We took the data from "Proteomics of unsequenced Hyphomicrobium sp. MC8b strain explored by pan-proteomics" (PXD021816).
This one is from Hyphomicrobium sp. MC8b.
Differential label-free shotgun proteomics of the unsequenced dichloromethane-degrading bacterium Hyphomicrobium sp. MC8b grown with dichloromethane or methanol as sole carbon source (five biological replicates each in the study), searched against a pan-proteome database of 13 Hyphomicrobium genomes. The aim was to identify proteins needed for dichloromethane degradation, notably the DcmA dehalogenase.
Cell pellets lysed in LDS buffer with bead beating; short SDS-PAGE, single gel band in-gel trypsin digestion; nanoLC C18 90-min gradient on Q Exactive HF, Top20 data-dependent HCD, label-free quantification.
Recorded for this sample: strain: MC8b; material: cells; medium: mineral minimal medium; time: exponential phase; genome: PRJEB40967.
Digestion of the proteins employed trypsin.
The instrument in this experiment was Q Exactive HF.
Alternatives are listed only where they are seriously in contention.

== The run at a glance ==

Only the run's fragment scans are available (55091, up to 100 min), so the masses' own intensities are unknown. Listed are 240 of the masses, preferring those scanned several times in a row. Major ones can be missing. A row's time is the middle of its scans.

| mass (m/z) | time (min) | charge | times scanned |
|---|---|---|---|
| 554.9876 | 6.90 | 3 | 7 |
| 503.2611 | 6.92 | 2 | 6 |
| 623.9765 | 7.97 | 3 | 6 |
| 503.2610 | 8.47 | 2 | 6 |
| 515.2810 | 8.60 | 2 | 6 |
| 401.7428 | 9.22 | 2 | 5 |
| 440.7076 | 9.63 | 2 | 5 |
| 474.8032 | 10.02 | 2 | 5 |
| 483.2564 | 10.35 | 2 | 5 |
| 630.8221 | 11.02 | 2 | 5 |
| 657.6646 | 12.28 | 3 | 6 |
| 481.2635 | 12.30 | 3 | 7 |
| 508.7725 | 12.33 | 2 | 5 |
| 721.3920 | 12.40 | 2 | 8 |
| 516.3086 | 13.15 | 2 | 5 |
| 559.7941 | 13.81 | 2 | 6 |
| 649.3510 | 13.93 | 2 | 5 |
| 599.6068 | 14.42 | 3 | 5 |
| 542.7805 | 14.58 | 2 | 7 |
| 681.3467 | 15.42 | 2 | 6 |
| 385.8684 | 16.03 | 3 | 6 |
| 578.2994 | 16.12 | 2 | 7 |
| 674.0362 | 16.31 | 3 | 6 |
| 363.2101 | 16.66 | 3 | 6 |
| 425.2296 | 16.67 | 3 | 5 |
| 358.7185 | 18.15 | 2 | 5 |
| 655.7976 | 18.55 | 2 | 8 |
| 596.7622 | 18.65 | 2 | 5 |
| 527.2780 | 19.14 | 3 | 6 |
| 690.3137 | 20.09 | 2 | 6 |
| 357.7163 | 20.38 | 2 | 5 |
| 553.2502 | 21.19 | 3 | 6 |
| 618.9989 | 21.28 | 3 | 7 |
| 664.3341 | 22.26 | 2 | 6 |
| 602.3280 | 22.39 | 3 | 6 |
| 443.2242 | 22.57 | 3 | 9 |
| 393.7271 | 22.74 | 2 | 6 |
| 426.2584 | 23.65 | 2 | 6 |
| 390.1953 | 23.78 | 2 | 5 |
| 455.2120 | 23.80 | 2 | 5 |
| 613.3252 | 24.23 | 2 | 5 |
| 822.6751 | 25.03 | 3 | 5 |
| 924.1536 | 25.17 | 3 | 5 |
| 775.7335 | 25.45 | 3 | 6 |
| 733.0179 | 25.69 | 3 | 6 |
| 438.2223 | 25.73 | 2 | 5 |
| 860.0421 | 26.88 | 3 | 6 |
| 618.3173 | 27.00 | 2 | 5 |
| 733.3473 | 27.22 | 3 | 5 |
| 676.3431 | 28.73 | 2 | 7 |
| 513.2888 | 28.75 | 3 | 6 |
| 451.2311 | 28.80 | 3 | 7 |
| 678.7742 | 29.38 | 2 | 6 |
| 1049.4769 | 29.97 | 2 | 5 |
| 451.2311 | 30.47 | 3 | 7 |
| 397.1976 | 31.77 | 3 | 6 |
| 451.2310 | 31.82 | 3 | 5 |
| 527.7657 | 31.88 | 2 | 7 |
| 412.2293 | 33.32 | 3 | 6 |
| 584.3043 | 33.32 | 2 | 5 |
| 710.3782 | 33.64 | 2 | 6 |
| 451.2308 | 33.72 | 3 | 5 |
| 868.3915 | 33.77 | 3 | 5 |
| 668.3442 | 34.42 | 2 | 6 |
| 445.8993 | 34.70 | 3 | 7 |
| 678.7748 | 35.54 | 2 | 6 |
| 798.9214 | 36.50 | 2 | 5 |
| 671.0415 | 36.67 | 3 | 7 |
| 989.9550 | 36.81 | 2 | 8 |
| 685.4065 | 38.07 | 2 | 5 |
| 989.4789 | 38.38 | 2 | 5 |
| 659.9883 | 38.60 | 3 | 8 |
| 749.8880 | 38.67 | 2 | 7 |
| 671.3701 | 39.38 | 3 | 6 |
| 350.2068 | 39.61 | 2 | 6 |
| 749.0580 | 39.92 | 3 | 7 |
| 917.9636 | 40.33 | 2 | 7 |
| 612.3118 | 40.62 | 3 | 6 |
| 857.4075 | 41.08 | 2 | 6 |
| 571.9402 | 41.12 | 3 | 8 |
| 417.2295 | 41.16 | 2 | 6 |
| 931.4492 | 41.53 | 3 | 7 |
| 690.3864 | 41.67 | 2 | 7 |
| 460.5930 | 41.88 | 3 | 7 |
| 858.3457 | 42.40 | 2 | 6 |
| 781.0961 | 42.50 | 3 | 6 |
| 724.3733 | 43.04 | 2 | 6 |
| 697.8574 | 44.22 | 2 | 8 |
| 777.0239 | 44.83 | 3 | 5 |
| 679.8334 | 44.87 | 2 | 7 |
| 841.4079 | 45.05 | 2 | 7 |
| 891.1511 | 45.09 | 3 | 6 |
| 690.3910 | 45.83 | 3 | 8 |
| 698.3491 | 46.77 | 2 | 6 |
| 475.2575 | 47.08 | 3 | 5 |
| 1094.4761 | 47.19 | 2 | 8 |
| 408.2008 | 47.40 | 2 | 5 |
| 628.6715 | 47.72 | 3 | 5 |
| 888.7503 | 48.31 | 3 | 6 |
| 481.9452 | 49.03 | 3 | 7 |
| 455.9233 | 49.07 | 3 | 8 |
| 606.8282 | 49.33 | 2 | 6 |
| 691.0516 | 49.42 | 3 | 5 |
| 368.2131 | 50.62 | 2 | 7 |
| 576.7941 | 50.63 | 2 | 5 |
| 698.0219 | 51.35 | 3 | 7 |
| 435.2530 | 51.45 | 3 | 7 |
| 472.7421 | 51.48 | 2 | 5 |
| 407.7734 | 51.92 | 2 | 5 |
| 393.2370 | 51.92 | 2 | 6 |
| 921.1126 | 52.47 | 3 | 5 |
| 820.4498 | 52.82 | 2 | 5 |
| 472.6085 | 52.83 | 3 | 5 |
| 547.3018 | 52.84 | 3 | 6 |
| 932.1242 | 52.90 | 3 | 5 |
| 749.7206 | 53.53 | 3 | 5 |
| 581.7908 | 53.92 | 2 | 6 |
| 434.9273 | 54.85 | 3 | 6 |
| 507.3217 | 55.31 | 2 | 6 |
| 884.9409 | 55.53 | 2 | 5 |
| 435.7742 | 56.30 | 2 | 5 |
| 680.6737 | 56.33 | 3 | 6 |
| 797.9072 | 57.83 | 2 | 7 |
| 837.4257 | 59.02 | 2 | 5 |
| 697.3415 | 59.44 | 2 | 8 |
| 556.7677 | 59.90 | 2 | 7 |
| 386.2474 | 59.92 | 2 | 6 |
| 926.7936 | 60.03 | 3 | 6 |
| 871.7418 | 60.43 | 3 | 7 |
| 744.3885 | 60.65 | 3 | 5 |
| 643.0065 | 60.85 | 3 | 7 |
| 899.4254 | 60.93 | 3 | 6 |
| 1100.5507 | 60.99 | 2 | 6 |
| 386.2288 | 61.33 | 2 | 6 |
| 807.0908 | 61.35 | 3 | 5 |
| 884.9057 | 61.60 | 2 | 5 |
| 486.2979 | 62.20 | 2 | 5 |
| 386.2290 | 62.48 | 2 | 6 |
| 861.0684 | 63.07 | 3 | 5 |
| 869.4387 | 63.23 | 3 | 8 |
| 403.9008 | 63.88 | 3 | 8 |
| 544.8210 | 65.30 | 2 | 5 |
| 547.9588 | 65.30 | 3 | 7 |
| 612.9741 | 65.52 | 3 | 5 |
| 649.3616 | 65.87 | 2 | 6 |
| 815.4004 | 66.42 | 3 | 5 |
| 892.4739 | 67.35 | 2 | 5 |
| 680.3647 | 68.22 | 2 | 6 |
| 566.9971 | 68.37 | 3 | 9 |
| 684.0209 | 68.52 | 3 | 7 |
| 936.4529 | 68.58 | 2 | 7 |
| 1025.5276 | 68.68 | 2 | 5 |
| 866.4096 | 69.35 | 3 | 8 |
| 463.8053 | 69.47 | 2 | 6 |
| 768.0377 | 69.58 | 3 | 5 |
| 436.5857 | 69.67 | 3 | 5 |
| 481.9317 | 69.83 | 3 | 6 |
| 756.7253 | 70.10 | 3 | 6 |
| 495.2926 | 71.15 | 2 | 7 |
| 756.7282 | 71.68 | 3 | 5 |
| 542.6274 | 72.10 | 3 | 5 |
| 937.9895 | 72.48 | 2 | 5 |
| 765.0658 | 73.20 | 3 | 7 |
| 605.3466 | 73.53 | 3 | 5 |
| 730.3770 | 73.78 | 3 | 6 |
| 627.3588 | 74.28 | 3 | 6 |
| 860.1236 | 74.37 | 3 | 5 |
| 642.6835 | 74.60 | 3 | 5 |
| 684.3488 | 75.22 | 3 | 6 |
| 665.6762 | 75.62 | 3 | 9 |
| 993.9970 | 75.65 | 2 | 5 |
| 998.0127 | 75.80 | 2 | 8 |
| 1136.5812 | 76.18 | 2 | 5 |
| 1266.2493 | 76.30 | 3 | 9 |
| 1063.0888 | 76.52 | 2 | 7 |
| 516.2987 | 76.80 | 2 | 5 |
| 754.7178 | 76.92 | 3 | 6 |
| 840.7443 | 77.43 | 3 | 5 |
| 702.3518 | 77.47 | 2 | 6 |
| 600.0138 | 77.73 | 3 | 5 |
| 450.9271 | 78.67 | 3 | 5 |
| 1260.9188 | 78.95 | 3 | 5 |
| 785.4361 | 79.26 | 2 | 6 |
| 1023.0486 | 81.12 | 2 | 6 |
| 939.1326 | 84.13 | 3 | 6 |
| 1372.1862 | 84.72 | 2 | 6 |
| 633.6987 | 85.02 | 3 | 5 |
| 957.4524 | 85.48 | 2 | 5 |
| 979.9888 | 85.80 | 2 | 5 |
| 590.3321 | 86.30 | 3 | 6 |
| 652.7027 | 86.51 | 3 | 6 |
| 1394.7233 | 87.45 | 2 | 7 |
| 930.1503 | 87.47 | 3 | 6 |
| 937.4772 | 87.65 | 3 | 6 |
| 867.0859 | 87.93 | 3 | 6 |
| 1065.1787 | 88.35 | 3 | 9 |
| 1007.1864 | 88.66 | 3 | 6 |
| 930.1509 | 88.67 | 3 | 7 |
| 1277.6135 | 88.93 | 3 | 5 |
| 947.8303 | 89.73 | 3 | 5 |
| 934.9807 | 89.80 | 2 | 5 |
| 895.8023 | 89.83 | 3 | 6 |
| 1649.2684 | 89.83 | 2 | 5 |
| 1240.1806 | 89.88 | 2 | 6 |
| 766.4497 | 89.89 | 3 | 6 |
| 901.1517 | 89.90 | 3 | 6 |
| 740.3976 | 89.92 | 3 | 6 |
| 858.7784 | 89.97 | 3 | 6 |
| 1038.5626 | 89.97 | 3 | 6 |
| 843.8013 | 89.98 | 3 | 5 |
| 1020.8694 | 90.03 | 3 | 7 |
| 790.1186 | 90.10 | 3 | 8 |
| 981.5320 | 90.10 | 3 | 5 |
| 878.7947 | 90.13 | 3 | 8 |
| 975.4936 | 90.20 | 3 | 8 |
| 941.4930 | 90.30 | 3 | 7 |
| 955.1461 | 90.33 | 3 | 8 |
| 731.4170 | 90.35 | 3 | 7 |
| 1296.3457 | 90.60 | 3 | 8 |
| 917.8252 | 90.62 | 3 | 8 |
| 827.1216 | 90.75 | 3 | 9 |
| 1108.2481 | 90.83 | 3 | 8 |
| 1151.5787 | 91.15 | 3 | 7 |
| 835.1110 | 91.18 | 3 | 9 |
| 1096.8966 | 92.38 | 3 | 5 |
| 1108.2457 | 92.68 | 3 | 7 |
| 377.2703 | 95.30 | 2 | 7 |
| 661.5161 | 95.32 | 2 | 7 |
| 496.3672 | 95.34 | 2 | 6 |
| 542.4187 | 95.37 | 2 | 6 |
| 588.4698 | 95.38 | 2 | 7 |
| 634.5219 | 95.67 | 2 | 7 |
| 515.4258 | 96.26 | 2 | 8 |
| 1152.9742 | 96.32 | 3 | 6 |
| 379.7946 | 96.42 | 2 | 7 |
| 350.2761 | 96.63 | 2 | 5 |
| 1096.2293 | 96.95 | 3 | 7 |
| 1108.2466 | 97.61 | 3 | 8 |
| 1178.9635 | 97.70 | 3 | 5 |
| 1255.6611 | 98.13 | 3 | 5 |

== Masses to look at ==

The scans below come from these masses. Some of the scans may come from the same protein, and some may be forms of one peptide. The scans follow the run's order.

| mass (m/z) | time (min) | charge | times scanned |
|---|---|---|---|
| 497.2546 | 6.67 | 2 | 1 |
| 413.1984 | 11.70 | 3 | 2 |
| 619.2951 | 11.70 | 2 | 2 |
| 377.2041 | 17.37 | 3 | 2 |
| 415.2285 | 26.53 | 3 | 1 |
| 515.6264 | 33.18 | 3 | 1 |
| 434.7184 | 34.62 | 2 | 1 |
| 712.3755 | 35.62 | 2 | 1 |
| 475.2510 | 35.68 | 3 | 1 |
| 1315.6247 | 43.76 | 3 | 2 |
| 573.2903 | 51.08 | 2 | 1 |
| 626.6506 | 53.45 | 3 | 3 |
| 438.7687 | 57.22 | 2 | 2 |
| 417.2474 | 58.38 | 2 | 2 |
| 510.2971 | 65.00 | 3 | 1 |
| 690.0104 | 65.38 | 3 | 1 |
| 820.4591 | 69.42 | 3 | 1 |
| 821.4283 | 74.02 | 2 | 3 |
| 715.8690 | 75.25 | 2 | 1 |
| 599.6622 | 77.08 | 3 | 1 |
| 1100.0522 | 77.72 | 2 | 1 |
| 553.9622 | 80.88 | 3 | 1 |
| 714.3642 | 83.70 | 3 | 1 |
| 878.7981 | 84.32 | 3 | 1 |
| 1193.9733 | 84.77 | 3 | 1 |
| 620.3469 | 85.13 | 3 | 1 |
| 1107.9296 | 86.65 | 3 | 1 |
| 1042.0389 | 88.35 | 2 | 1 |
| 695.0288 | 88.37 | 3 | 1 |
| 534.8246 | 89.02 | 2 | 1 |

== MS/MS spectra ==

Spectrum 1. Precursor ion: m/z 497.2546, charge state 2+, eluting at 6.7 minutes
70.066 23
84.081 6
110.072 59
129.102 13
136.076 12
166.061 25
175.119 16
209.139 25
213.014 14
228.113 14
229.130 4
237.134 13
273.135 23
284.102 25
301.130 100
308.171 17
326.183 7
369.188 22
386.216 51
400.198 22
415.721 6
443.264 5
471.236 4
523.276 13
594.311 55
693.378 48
Matched peaks:
imm P: 70.07
imm H: 110.07
imm Y: 136.08
y1: 175.12
internal HV-28: 209.14
internal HV: 237.13
a2: 273.14
b2: 301.13
internal HVA: 308.17
y4-17: 369.19
y4: 386.22
b3: 400.20
y8^2+: 415.72
b4: 471.24
y5: 523.28
y6: 594.31
y7: 693.38
Interpretation: YHVAHPGGR (confidence 0.99)
Protein: Uncharacterized conserved protein, DUF2126 family (SAMN04488557_3179, A0A1I7NS88, Hyphomicrobium facile)

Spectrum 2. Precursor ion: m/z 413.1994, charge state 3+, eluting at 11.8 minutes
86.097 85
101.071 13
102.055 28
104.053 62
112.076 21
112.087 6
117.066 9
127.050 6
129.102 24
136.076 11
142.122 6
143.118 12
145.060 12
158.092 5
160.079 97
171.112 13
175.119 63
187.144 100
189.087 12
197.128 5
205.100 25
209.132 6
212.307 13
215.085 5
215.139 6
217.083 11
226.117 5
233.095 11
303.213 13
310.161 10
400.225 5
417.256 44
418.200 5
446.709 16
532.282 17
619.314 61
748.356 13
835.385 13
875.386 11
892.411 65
Matched peaks:
imm L/I: 86.10
imm E: 102.06
imm M: 104.05
imm R-17: 112.09
internal GS-28: 117.07
internal GS-18: 127.05
internal IG-28: 143.12
internal GS: 145.06
y1-17: 158.09
internal IG: 171.11
y1: 175.12
internal TI-28: 187.14
internal SE-28: 189.09
internal TI-18: 197.13
a2: 205.10
y3^2+: 209.13
b2-18: 215.09
internal TI: 215.14
internal SE: 217.08
b2: 233.10
y2: 303.21
y5^2+: 310.16
y3-17: 400.23
y3: 417.26
y7^2+: 418.20
y8^2+: 446.71
y4: 532.28
y5: 619.31
y6: 748.36
y7: 835.39
y8-17: 875.39
y8: 892.41
Interpretation: MTIGSESDNKR (confidence 0.99)
Protein: Histidinol-phosphate aminotransferase (hisC, A0A1I7NQ58, Hyphomicrobium facile)

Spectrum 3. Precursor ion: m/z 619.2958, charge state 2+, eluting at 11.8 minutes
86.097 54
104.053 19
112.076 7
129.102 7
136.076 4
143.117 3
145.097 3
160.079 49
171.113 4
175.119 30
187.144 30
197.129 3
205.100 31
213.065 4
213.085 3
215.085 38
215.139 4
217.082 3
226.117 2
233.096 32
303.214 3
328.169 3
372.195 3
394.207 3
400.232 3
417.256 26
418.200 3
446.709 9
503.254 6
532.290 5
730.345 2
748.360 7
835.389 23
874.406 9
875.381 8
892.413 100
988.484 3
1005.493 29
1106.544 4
The same neutral mass as scan 2, at another charge and at about the same time. Shared peaks include scan 2's y2, y3, y4, y6, y7, y7^2+, y8 and y8^2+.
Matched peaks:
imm L/I: 86.10
imm M: 104.05
internal IG-28: 143.12
internal IG: 171.11
y1: 175.12
internal TI-28: 187.14
internal TI-18: 197.13
a2: 205.10
b2-18: 215.09
internal TI: 215.14
internal SE: 217.08
b2: 233.10
y2: 303.21
b3-18: 328.17
y3-17: 400.23
y3: 417.26
y7^2+: 418.20
y8^2+: 446.71
y9^2+: 503.25
y4: 532.29
y6-18: 730.35
y6: 748.36
y7: 835.39
y8-18: 874.41
y8-17: 875.38
y8: 892.41
y9-17: 988.48
y9: 1005.49
y10: 1106.54
Interpretation: MTIGSESDNKR (confidence 0.99)
Protein: Histidinol-phosphate aminotransferase (hisC, A0A1I7NQ58, Hyphomicrobium facile)

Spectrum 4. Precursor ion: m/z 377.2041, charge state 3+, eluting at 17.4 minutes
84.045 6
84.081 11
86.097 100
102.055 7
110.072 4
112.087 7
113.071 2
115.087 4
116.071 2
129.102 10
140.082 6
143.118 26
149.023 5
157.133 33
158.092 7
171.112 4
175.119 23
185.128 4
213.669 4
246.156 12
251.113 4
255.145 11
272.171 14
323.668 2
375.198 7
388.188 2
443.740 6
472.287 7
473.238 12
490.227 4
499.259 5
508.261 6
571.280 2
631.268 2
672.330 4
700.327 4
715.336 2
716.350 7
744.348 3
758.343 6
Matched peaks:
imm E-18: 84.05
imm L/I: 86.10
imm E: 102.06
imm R-17: 112.09
internal IG-28: 143.12
a2: 157.13
y1-17: 158.09
internal IG: 171.11
y1: 175.12
b2: 185.13
y2: 246.16
y5^2+: 323.67
y3: 375.20
y6^2+: 388.19
y8^2+: 473.24
y4: 490.23
y6-17: 758.34
Interpretation: AIGLERDEAR (confidence 0.99)
Protein: Precorrin-6y C5,15-methyltransferase subunit CbiE (HYPDE_37103, N0BA20, Hyphomicrobium denitrificans)

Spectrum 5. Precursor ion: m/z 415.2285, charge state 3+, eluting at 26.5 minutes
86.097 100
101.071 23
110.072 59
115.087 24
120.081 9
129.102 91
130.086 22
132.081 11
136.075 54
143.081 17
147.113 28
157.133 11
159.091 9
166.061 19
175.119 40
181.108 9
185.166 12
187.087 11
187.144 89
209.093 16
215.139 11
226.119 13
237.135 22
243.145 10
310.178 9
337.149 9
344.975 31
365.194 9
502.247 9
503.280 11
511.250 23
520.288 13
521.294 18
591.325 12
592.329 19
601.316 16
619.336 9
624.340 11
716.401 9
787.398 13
Matched peaks:
imm L/I: 86.10
y1-18: 129.10
y1-17: 130.09
imm Y: 136.08
y1: 147.11
a2: 187.14
b2: 215.14
y2: 310.18
y5: 511.25
y6: 624.34
b6-17: 716.40
y7: 787.40
Interpretation: TINKYLGSGYK (confidence 0.99)
Protein: DNA topoisomerase 1 (topA, A0A1I7N176, Hyphomicrobium facile)

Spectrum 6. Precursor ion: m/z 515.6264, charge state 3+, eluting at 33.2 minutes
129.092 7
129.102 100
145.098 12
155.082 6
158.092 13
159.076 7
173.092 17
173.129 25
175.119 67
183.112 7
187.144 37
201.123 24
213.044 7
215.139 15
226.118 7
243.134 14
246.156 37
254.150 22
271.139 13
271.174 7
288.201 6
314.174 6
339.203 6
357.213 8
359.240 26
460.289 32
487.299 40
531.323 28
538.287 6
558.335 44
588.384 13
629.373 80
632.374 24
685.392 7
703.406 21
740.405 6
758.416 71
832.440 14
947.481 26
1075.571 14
Matched peaks:
y1-17: 158.09
y1: 175.12
y2-17: 271.17
y2: 288.20
b3-18: 339.20
b3: 357.21
y3: 359.24
y4: 460.29
y5: 531.32
y10^2+: 538.29
y6: 632.37
y7-18: 685.39
y7: 703.41
y8: 832.44
y9: 947.48
y10: 1075.57
Interpretation: KLDIKDEATATAIR (confidence 0.99)
Protein: DNA topoisomerase 1 (topA, A0A1I7N176, Hyphomicrobium facile)

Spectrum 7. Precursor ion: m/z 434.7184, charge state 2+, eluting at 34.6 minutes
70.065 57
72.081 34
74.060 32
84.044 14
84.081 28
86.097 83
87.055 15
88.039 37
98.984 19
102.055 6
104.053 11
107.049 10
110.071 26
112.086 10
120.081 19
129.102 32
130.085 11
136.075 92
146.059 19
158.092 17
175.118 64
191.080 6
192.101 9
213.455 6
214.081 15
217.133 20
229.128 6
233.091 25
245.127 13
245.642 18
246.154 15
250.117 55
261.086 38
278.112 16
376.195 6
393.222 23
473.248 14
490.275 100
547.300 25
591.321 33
Matched peaks:
imm P: 70.07
imm T: 74.06
a1: 87.06
imm R-17: 112.09
imm F: 120.08
imm Y: 136.08
y1-17: 158.09
y1: 175.12
internal PF-28: 217.13
y2-17: 229.13
internal PF: 245.13
y4^2+: 245.64
y2: 246.15
a2: 250.12
b2-17: 261.09
b2: 278.11
y3-17: 376.20
y3: 393.22
y4-17: 473.25
y4: 490.28
y5: 591.32
Interpretation: NYTPFAR (confidence 0.99)
Protein: DNA topoisomerase 1 (topA, A0A1I7N176, Hyphomicrobium facile)

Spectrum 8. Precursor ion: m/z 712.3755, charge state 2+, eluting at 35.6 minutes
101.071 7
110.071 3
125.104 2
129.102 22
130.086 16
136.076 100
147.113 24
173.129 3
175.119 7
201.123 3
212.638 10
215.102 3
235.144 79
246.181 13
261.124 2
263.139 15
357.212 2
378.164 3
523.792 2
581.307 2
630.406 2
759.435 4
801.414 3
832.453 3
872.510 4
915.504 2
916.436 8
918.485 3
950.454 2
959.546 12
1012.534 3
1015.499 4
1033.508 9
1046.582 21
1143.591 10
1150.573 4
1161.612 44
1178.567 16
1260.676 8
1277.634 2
Matched peaks:
y1-18: 129.10
y1-17: 130.09
imm Y: 136.08
y1: 147.11
internal SL-28: 173.13
internal SL: 201.12
internal VD: 215.10
a2: 235.14
y2: 246.18
b2: 263.14
y3-18: 357.21
b3: 378.16
y9^2+: 523.79
y10^2+: 581.31
y6: 759.44
y7: 872.51
b8: 950.45
y8: 959.55
y9: 1046.58
y10-18: 1143.59
a10: 1150.57
y10: 1161.61
b10: 1178.57
y11: 1260.68
b11: 1277.63
Interpretation: YVDSSLERVEVK (confidence 0.99)
Protein: Uncharacterized conserved protein, DUF2126 family (SAMN04488557_3179, A0A1I7NS88, Hyphomicrobium facile)

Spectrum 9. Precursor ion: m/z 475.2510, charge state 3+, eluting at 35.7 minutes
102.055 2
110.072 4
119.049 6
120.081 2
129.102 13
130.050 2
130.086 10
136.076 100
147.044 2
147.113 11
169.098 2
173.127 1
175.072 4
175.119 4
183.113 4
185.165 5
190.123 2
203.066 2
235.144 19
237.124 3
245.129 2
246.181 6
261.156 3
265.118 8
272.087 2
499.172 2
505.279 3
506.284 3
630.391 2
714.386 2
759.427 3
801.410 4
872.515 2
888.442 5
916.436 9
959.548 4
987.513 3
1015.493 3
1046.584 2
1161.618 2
Same neutral mass as scan 8, in a different charge state and at about the same time. Recurring here: scan 8's y1, y2, y6, y7, y8, y9 and y10.
Matched peaks:
imm E: 102.06
y1-18: 129.10
y1-17: 130.09
imm Y: 136.08
y1: 147.11
internal SS: 175.07
internal DS: 203.07
a2: 235.14
b2-18: 245.13
y2: 246.18
y5: 630.39
y6: 759.43
y7: 872.52
y8: 959.55
y9: 1046.58
y10: 1161.62
Interpretation: YVDSSLERVEVK (confidence 0.99)
Protein: Uncharacterized conserved protein, DUF2126 family (SAMN04488557_3179, A0A1I7NS88, Hyphomicrobium facile)

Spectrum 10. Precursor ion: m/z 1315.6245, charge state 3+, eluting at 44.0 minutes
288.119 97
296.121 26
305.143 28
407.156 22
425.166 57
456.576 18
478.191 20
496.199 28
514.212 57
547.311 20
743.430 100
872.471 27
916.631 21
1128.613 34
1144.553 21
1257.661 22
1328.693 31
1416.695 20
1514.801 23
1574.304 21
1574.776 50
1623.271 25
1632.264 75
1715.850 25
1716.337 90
Matched peaks: none made
Interpretation: none found

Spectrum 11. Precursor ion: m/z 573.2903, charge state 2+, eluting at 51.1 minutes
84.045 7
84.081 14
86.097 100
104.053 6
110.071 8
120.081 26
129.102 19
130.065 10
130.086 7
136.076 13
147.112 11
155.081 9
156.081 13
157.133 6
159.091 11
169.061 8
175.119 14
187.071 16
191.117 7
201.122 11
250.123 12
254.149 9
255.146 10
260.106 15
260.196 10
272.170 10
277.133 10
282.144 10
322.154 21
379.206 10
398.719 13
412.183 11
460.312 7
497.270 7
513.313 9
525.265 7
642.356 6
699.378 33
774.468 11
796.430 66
Matched peaks:
imm E-18: 84.05
imm L/I: 86.10
imm Y: 136.08
internal PG: 155.08
imm W: 159.09
internal GE-18: 169.06
y1: 175.12
internal GE: 187.07
y2-17: 255.15
y2: 272.17
a2: 322.15
y7^2+: 398.72
internal PGEQ: 412.18
y4: 513.31
internal PGEQL: 525.27
y5: 642.36
y6: 699.38
y7: 796.43
Interpretation: WYPGEQLPR (confidence 0.99)
Protein: Uncharacterized conserved protein, DUF2126 family (SAMN04488557_3179, A0A1I7NS88, Hyphomicrobium facile)

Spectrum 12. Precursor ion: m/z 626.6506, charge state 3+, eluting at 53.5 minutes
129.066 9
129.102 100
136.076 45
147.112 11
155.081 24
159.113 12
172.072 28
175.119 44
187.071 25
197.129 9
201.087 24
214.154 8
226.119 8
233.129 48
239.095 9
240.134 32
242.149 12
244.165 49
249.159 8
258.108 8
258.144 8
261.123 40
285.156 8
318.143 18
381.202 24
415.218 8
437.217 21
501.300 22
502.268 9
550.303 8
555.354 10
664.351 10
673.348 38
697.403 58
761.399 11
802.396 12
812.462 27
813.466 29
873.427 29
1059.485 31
Matched peaks:
y1-18: 129.10
imm Y: 136.08
y1: 147.11
y4-18^2+: 242.15
y2: 244.17
internal GEA: 258.11
internal GPY: 318.14
y8^2+: 437.22
y4: 501.30
y6: 673.35
y7: 802.40
y8: 873.43
y10: 1059.49
Interpretation: FGPYLQLGEAEGDEKPK (confidence 0.90)
Protein: a variant or close relative of DNA topoisomerase 1 (topA, A0A1I7N176, Hyphomicrobium facile)

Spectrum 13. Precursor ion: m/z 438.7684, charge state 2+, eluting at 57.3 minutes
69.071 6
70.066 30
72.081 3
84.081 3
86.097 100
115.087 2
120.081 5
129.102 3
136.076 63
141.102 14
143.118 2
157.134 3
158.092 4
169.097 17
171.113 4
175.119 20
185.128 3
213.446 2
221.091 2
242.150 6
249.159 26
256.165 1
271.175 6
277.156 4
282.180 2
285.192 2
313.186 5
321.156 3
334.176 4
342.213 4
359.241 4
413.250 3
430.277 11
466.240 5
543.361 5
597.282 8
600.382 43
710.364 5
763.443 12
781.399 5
Matched peaks:
imm L/I: 86.10
imm Y: 136.08
internal GL-28: 143.12
internal LA-28: 157.13
y1-17: 158.09
internal GL: 171.11
y1: 175.12
internal LA: 185.13
internal YG: 221.09
internal GLA: 242.15
a2: 249.16
internal LAA: 256.17
y2-17: 271.18
b2: 277.16
internal GLAA: 313.19
b3: 334.18
y3-17: 342.21
y3: 359.24
y4-17: 413.25
y4: 430.28
y5: 543.36
y6: 600.38
y7: 763.44
Interpretation: IYGLAALR (confidence 0.99)
Protein: Histidinol-phosphate aminotransferase (hisC, A0A1I7NQ58, Hyphomicrobium facile)

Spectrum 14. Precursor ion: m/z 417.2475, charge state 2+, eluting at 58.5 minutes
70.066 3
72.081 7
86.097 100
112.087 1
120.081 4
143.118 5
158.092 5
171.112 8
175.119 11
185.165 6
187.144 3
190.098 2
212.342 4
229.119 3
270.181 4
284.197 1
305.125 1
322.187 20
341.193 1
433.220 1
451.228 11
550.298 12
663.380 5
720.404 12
Matched peaks:
imm V: 72.08
imm L/I: 86.10
imm R-17: 112.09
imm F: 120.08
a2: 143.12
y1-17: 158.09
b2: 171.11
y1: 175.12
internal VE: 229.12
internal GLV: 270.18
b3: 284.20
y2: 322.19
y3-18: 433.22
y3: 451.23
y4: 550.30
y5: 663.38
y6: 720.40
Interpretation: LGLVEFR (confidence 0.99)
Protein: Uncharacterized conserved protein, DUF2126 family (SAMN04488557_3179, A0A1I7NS88, Hyphomicrobium facile)

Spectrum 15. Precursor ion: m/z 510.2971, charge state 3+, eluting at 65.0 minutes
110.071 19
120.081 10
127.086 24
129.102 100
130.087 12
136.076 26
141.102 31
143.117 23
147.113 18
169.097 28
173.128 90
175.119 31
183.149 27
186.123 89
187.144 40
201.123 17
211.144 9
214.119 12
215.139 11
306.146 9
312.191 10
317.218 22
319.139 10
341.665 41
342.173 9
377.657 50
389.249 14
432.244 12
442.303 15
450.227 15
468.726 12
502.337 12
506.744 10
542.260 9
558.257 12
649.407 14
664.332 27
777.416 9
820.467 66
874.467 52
Matched peaks:
y1-18: 129.10
y1-17: 130.09
y1: 147.11
a2: 186.12
b2: 214.12
internal PLT: 312.19
y3: 317.22
y4: 432.24
internal VTIK: 442.30
internal PLTMD: 558.26
y6: 664.33
y7: 777.42
y8: 874.47
Interpretation: NVTIKVPLTMDGLK (confidence 0.99)
Protein: Probable transaldolase (tal, N0BBE3, Hyphomicrobium denitrificans)

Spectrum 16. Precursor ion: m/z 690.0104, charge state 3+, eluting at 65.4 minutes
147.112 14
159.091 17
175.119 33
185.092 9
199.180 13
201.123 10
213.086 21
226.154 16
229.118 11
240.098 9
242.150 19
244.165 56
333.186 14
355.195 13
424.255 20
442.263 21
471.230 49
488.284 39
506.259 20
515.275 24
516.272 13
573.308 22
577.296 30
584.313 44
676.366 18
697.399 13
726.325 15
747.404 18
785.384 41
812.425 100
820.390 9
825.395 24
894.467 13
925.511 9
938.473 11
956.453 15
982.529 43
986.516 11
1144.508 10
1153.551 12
Matched peaks:
y1: 175.12
y3: 333.19
b6^2+: 355.20
b4: 515.28
y7: 820.39
Interpretation: RNPFPPFTTSTLQMDASR at M+2 (confidence 0.50)
Protein: DNA topoisomerase 1 (topA, A0A1I7N176, Hyphomicrobium facile), if the peptide is right

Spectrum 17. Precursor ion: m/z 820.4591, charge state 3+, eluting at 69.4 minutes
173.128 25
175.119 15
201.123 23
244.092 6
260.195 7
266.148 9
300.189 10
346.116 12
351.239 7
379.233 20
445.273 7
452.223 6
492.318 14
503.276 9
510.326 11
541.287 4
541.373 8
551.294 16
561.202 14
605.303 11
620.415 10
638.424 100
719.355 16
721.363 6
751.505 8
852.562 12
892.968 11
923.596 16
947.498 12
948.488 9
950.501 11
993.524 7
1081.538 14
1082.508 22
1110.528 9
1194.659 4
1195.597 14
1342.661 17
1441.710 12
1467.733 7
Matched peaks:
a2: 173.13
b2: 201.12
internal GAD: 244.09
y2: 260.20
internal PPA: 266.15
internal IPPA: 379.23
b4: 452.22
internal PPAIL: 492.32
b10^2+: 541.29
y5: 541.37
b5: 551.29
y6: 638.42
b14^2+: 719.36
y7: 751.51
y8: 852.56
y9: 923.60
b9: 950.50
b10: 1081.54
Interpretation: TVNHVKEAAMIGADVATIPPAILK (confidence 0.99)
Protein: Probable transaldolase (tal, N0BBE3, Hyphomicrobium denitrificans)

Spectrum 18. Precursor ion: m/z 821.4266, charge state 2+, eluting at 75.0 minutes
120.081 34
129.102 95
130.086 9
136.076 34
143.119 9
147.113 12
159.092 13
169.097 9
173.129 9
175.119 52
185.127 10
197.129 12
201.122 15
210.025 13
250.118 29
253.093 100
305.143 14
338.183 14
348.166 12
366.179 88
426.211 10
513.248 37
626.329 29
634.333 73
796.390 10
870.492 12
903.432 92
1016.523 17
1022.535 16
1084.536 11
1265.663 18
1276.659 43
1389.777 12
Matched peaks: none made
Interpretation: unknown

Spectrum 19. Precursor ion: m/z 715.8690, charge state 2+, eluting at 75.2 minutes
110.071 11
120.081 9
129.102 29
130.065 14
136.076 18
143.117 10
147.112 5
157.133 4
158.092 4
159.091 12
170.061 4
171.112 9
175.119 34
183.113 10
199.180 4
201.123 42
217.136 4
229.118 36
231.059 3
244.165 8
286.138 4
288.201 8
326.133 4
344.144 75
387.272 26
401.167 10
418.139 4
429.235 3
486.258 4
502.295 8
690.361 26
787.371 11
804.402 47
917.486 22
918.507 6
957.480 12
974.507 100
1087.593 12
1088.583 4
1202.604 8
Matched peaks:
internal IG-28: 143.12
y1-17: 158.09
internal IG: 171.11
y1: 175.12
a2: 201.12
b2: 229.12
internal DD: 231.06
internal DIG: 286.14
y2: 288.20
b3-18: 326.13
b3: 344.14
y3: 387.27
internal DDIG: 401.17
internal NGMD: 418.14
y4: 502.30
y6: 690.36
y7-17: 787.37
y7: 804.40
y8: 917.49
y9-17: 957.48
y9: 974.51
y10: 1087.59
y11: 1202.60
Interpretation: LDDIGLNGMDVIR (confidence 0.99)
Protein: Probable transaldolase (tal, N0BBE3, Hyphomicrobium denitrificans)

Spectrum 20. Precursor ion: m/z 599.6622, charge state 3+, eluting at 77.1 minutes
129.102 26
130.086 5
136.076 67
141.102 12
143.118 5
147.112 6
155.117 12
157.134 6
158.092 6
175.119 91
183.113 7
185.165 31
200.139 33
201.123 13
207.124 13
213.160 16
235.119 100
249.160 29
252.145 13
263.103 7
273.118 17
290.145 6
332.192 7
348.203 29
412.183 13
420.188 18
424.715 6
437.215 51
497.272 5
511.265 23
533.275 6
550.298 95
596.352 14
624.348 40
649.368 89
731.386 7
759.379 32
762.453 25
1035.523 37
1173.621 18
Matched peaks:
imm Y: 136.08
y1-17: 158.09
y1: 175.12
internal IV-28: 185.17
internal PH-28: 207.12
internal IV: 213.16
internal PH: 235.12
a2: 249.16
internal FD: 263.10
y2-17: 273.12
y2: 290.15
internal LPH: 348.20
internal PAGGE: 412.18
y3-17: 420.19
y3: 437.22
b4: 511.27
y4-17: 533.28
y4: 550.30
a5: 596.35
b5: 624.35
y5: 649.37
y6: 762.45
b10: 1035.52
y11: 1173.62
Interpretation: YLPHLPAGGEIVIFDR (confidence 0.99)
Protein: ADP/GDP-polyphosphate phosphotransferase (SAMN04488557_1857, A0A1I7NEQ6, Hyphomicrobium facile)

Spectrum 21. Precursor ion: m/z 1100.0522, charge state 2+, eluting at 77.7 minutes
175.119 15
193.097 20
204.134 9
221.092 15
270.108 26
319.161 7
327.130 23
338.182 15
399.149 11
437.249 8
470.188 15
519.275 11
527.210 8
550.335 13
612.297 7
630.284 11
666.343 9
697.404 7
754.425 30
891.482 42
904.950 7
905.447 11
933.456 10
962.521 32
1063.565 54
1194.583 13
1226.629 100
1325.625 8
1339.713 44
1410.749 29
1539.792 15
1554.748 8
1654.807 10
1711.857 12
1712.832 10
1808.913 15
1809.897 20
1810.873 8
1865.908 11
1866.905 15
Matched peaks:
y1: 175.12
a2: 193.10
b2: 221.09
internal PGD: 270.11
internal GPGD: 327.13
y2: 338.18
internal PGDE: 399.15
y3: 437.25
internal PGDEA: 470.19
y4: 550.34
y5: 697.40
y6: 754.43
y7: 891.48
y16^2+: 904.95
y16^2+ isotope: 905.45
y17^2+: 933.46
y8: 962.52
y9: 1063.57
y10: 1226.63
y11: 1339.71
y12: 1410.75
y13: 1539.79
y14: 1654.81
y15: 1711.86
y16: 1808.91
y17: 1865.91
y17 isotope: 1866.91
Interpretation: GYLGPGDEAIYTAHGFLVYR (confidence 0.99)
Protein: Histidinol-phosphate aminotransferase (hisC, A0A1I7NQ58, Hyphomicrobium facile)

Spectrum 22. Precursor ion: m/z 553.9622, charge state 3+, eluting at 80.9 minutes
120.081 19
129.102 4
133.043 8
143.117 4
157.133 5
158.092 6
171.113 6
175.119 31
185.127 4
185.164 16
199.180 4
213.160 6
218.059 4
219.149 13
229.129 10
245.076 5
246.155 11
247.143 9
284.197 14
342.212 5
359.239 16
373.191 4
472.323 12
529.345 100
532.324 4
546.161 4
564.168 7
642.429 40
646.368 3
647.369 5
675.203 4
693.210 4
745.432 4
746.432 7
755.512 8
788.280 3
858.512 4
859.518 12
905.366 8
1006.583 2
Matched peaks:
imm C(cam): 133.04
internal LG-28: 143.12
internal LA-28: 157.13
y1-17: 158.09
internal LG: 171.11
y1: 175.12
internal LA: 185.13
a2: 185.16
b2: 213.16
internal C(+57.02)G: 218.06
y2-17: 229.13
internal DE: 245.08
y2: 246.16
internal LLG: 284.20
y3-17: 342.21
y3: 359.24
b3: 373.19
y4: 472.32
y5: 529.35
y6: 642.43
y7: 755.51
b9: 905.37
Interpretation: IVC(+57.02)GSGSDELLGLLAR (confidence 0.99)
Protein: Histidinol-phosphate aminotransferase (hisC, A0A1I7NQ58, Hyphomicrobium facile)

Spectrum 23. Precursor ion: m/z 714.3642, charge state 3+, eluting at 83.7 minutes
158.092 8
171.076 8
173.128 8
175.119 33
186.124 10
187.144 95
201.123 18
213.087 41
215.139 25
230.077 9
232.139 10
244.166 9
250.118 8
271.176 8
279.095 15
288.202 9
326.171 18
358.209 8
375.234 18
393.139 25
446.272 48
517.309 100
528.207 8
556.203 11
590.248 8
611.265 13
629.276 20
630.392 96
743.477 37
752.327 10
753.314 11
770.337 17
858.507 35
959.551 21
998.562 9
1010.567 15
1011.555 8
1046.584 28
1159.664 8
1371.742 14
Matched peaks:
y1-17: 158.09
internal LS-28: 173.13
y1: 175.12
a2: 187.14
internal LS: 201.12
internal PD: 213.09
b2: 215.14
internal DN: 230.08
y2-17: 271.18
internal YD: 279.10
y2: 288.20
internal PDL: 326.17
y3-17: 358.21
y3: 375.23
internal YDN: 393.14
y4: 446.27
y5: 517.31
internal YDNY: 556.20
b5-17: 590.25
internal PDLSTD: 629.28
y6: 630.39
y7: 743.48
b6-18: 752.33
b6-17: 753.31
b6: 770.34
y8: 858.51
y9: 959.55
y10: 1046.58
y11: 1159.66
y13: 1371.74
Interpretation: TIYDNYPDLSTDILAASIR (confidence 0.99)
Protein: a variant or close relative of Probable transaldolase (tal, N0BBE3, Hyphomicrobium denitrificans)

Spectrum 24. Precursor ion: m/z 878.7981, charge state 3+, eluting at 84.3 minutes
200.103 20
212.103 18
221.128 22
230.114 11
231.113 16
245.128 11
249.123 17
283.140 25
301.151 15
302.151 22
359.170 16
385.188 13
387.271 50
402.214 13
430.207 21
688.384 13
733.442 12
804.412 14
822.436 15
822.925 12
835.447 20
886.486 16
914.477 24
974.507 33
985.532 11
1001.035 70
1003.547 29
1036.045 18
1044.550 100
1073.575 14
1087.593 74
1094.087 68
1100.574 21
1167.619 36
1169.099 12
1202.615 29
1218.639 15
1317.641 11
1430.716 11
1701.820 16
Compared with scan 19, this peptide measures about 1203.65 Da heavier. Recurring here: that scan's y3, y7, y9, y10 and y11.
Matched peaks:
b3: 200.10
internal GAT-18: 212.10
internal TF-28: 221.13
internal GAT: 230.11
internal TF-18: 231.11
internal PF: 245.13
internal TF: 249.12
b4-18: 283.14
b4: 301.15
y3: 387.27
b5-18: 430.21
y7: 804.41
y15^2+: 822.44
y9: 974.51
y18^2+: 1001.04
y19-17^2+: 1036.05
y19^2+: 1044.55
y10: 1087.59
y20^2+: 1094.09
y21^2+: 1167.62
y11: 1202.62
y12: 1317.64
y13: 1430.72
Interpretation: AGATFVSPFIGRLDDIGLNGMDVIR (confidence 0.99)
Protein: Probable transaldolase (tal, N0BBE3, Hyphomicrobium denitrificans)

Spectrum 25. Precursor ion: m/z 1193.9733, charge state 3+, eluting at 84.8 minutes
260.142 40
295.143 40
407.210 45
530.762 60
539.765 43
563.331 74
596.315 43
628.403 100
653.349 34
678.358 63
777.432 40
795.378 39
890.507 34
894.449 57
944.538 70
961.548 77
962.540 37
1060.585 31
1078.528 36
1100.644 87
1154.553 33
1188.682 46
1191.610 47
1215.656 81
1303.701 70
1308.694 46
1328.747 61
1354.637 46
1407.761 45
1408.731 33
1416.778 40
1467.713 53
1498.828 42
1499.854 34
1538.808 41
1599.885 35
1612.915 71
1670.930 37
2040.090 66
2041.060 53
Matched peaks: none made
Interpretation: no confident match

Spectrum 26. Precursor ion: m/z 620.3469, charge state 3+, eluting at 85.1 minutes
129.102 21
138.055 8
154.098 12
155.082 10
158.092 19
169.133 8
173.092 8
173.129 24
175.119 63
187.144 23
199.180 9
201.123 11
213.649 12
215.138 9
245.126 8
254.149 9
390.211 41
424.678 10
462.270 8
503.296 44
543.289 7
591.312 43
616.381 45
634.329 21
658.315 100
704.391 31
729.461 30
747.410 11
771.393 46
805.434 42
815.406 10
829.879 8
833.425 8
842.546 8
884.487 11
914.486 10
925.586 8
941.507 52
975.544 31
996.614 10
Matched peaks:
y1-17: 158.09
internal TV-28: 173.13
y1: 175.12
internal LT-28: 187.14
internal TV: 201.12
internal LT: 215.14
y2-17: 245.13
y4: 462.27
b5: 543.29
y5: 591.31
b6: 658.32
y6: 704.39
b7: 771.39
y7: 805.43
b8: 884.49
b9: 941.51
y9: 975.54
Interpretation: RSDIADLLGLTIETVSR (confidence 0.99)
Protein: CRP/FNR family transcriptional regulator, anaerobic regulatory protein (SAMN04488557_1400, A0A1I7N5X9, Hyphomicrobium facile)

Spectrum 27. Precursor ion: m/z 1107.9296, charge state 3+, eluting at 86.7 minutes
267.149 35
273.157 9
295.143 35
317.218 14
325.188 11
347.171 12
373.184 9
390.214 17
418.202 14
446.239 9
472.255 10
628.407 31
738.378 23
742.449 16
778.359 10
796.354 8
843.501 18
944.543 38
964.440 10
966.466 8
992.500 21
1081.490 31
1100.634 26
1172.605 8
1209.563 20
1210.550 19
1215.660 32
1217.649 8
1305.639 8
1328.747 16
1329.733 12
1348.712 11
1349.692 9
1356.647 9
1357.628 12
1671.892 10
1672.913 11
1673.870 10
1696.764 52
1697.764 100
Matched peaks:
a2: 267.15
b2: 295.14
y3: 317.22
y6: 628.41
y7: 742.45
b7: 796.35
y8: 843.50
y9: 944.54
b9: 966.47
y11: 1100.63
y12: 1215.66
y13: 1328.75
Interpretation: FFVDTADVAEIKELAATGLLDGVTTNPTLVAK at M+2 (confidence 0.90)
Protein: Probable transaldolase (tal, N0BBE3, Hyphomicrobium denitrificans)

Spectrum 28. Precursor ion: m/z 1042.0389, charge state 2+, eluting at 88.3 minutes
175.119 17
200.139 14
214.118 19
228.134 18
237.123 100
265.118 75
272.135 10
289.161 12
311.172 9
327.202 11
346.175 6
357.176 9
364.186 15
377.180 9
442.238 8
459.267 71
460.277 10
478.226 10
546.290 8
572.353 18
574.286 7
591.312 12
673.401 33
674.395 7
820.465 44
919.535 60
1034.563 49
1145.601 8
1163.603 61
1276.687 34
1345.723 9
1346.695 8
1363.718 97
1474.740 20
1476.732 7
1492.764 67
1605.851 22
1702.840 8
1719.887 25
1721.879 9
Matched peaks: none made
Interpretation: no confident match

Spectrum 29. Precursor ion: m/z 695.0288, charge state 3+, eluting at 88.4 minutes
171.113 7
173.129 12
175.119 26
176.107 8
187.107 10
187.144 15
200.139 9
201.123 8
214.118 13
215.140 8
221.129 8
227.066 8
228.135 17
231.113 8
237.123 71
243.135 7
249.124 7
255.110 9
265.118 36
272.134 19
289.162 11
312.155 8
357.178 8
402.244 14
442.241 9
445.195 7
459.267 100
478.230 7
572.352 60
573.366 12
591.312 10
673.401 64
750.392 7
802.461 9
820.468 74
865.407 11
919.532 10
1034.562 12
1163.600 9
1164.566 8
Matched peaks: none made
Interpretation: no peptide assigned

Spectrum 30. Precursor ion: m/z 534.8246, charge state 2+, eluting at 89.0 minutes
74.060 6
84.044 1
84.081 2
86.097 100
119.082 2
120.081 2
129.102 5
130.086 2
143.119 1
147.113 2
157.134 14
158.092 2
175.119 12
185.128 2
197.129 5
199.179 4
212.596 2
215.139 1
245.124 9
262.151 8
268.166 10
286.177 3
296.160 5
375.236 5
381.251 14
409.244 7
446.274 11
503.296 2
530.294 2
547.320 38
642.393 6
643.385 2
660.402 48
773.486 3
Matched peaks:
imm T: 74.06
a1: 84.04
imm L/I: 86.10
internal LA-28: 157.13
y1-17: 158.09
y1: 175.12
internal LA: 185.13
a2: 197.13
internal LT: 215.14
y2-17: 245.12
y2: 262.15
a3: 268.17
internal LTA: 286.18
b3: 296.16
y3: 375.24
a4: 381.25
b4: 409.24
y4: 446.27
y5-17: 530.29
y5: 547.32
y6-18: 642.39
y6-17: 643.39
y6: 660.40
y7: 773.49
Interpretation: (-17.03)-QLAILTAISR (confidence 0.99)
Protein: DNA-binding transcriptional regulator, MarR family (SAMN04488557_4168, A0A1I7NWV9, Hyphomicrobium facile)

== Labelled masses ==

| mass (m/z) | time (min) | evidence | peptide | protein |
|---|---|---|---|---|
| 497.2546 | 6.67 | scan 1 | YHVAHPGGR | Uncharacterized conserved protein, DUF2126 family (A0A1I7NS88) |
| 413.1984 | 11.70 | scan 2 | MTIGSESDNKR | hisC |
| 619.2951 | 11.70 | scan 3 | MTIGSESDNKR | hisC |
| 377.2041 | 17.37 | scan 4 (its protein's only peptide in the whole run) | AIGLERDEAR | Precorrin-6y C5,15-methyltransferase subunit CbiE (N0BA20) (rests on one peptide) |
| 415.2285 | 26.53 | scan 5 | TINKYLGSGYK | topA |
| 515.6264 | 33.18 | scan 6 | KLDIKDEATATAIR | topA |
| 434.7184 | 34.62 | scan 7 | NYTPFAR | topA |
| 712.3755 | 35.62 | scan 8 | YVDSSLERVEVK | Uncharacterized conserved protein, DUF2126 family (A0A1I7NS88) |
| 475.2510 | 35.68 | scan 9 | YVDSSLERVEVK | Uncharacterized conserved protein, DUF2126 family (A0A1I7NS88) |
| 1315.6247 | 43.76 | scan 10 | unlabelled | - |
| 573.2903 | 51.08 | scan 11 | WYPGEQLPR | Uncharacterized conserved protein, DUF2126 family (A0A1I7NS88) |
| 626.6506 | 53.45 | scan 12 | FGPYLQLGEAEGDEKPK | a variant or close relative of topA |
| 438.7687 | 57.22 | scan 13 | IYGLAALR | hisC |
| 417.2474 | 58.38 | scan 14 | LGLVEFR | Uncharacterized conserved protein, DUF2126 family (A0A1I7NS88) |
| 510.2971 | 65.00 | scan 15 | NVTIKVPLTMDGLK | tal |
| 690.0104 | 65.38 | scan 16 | RNPFPPFTTSTLQMDASR at M+2 (uncertain) | topA, if the peptide is right |
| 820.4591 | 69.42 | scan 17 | TVNHVKEAAMIGADVATIPPAILK | tal |
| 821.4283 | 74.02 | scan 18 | unlabelled | - |
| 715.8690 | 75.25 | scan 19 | LDDIGLNGMDVIR | tal |
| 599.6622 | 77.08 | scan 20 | YLPHLPAGGEIVIFDR | ADP/GDP-polyphosphate phosphotransferase (A0A1I7NEQ6) |
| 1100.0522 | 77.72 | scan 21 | GYLGPGDEAIYTAHGFLVYR | hisC |
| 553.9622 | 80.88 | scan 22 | IVC(+57.02)GSGSDELLGLLAR | hisC |
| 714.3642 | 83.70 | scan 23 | TIYDNYPDLSTDILAASIR | a variant or close relative of tal |
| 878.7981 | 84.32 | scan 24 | AGATFVSPFIGRLDDIGLNGMDVIR | tal |
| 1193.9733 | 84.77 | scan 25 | unlabelled | - |
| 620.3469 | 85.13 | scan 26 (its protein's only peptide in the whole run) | RSDIADLLGLTIETVSR | CRP/FNR family transcriptional regulator, anaerobic regulatory protein (A0A1I7N5X9) (rests on one peptide) |
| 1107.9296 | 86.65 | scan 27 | FFVDTADVAEIKELAATGLLDGVTTNPTLVAK at M+2 | tal |
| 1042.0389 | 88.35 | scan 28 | unlabelled | - |
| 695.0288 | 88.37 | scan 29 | unlabelled | - |
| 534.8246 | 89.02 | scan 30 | (-17.03)-QLAILTAISR | DNA-binding transcriptional regulator, MarR family (A0A1I7NWV9) |

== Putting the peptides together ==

- Scans 1, 8, 9, 11 and 14: 4 peptides of Uncharacterized conserved protein, DUF2126 family (SAMN04488557_3179, A0A1I7NS88, Hyphomicrobium facile). These scans cover residues 383-391, 832-838, 957-968 and 1040-1048 of its 1100 residues.
- Scans 2, 3, 13, 21 and 22: 4 peptides of Histidinol-phosphate aminotransferase (hisC, A0A1I7NQ58, Hyphomicrobium facile). These scans cover residues 84-119, 223-230 and 344-354 of its 367 residues.
- Scans 5, 6, 7 and 12: 4 peptides of DNA topoisomerase 1 (topA, A0A1I7N176, Hyphomicrobium facile) or of its close relatives. Scan 16 may belong here too.
- Scans 15, 17, 19, 23, 24 and 27: 6 peptides of Probable transaldolase (tal, N0BBE3, Hyphomicrobium denitrificans) or of its close relatives.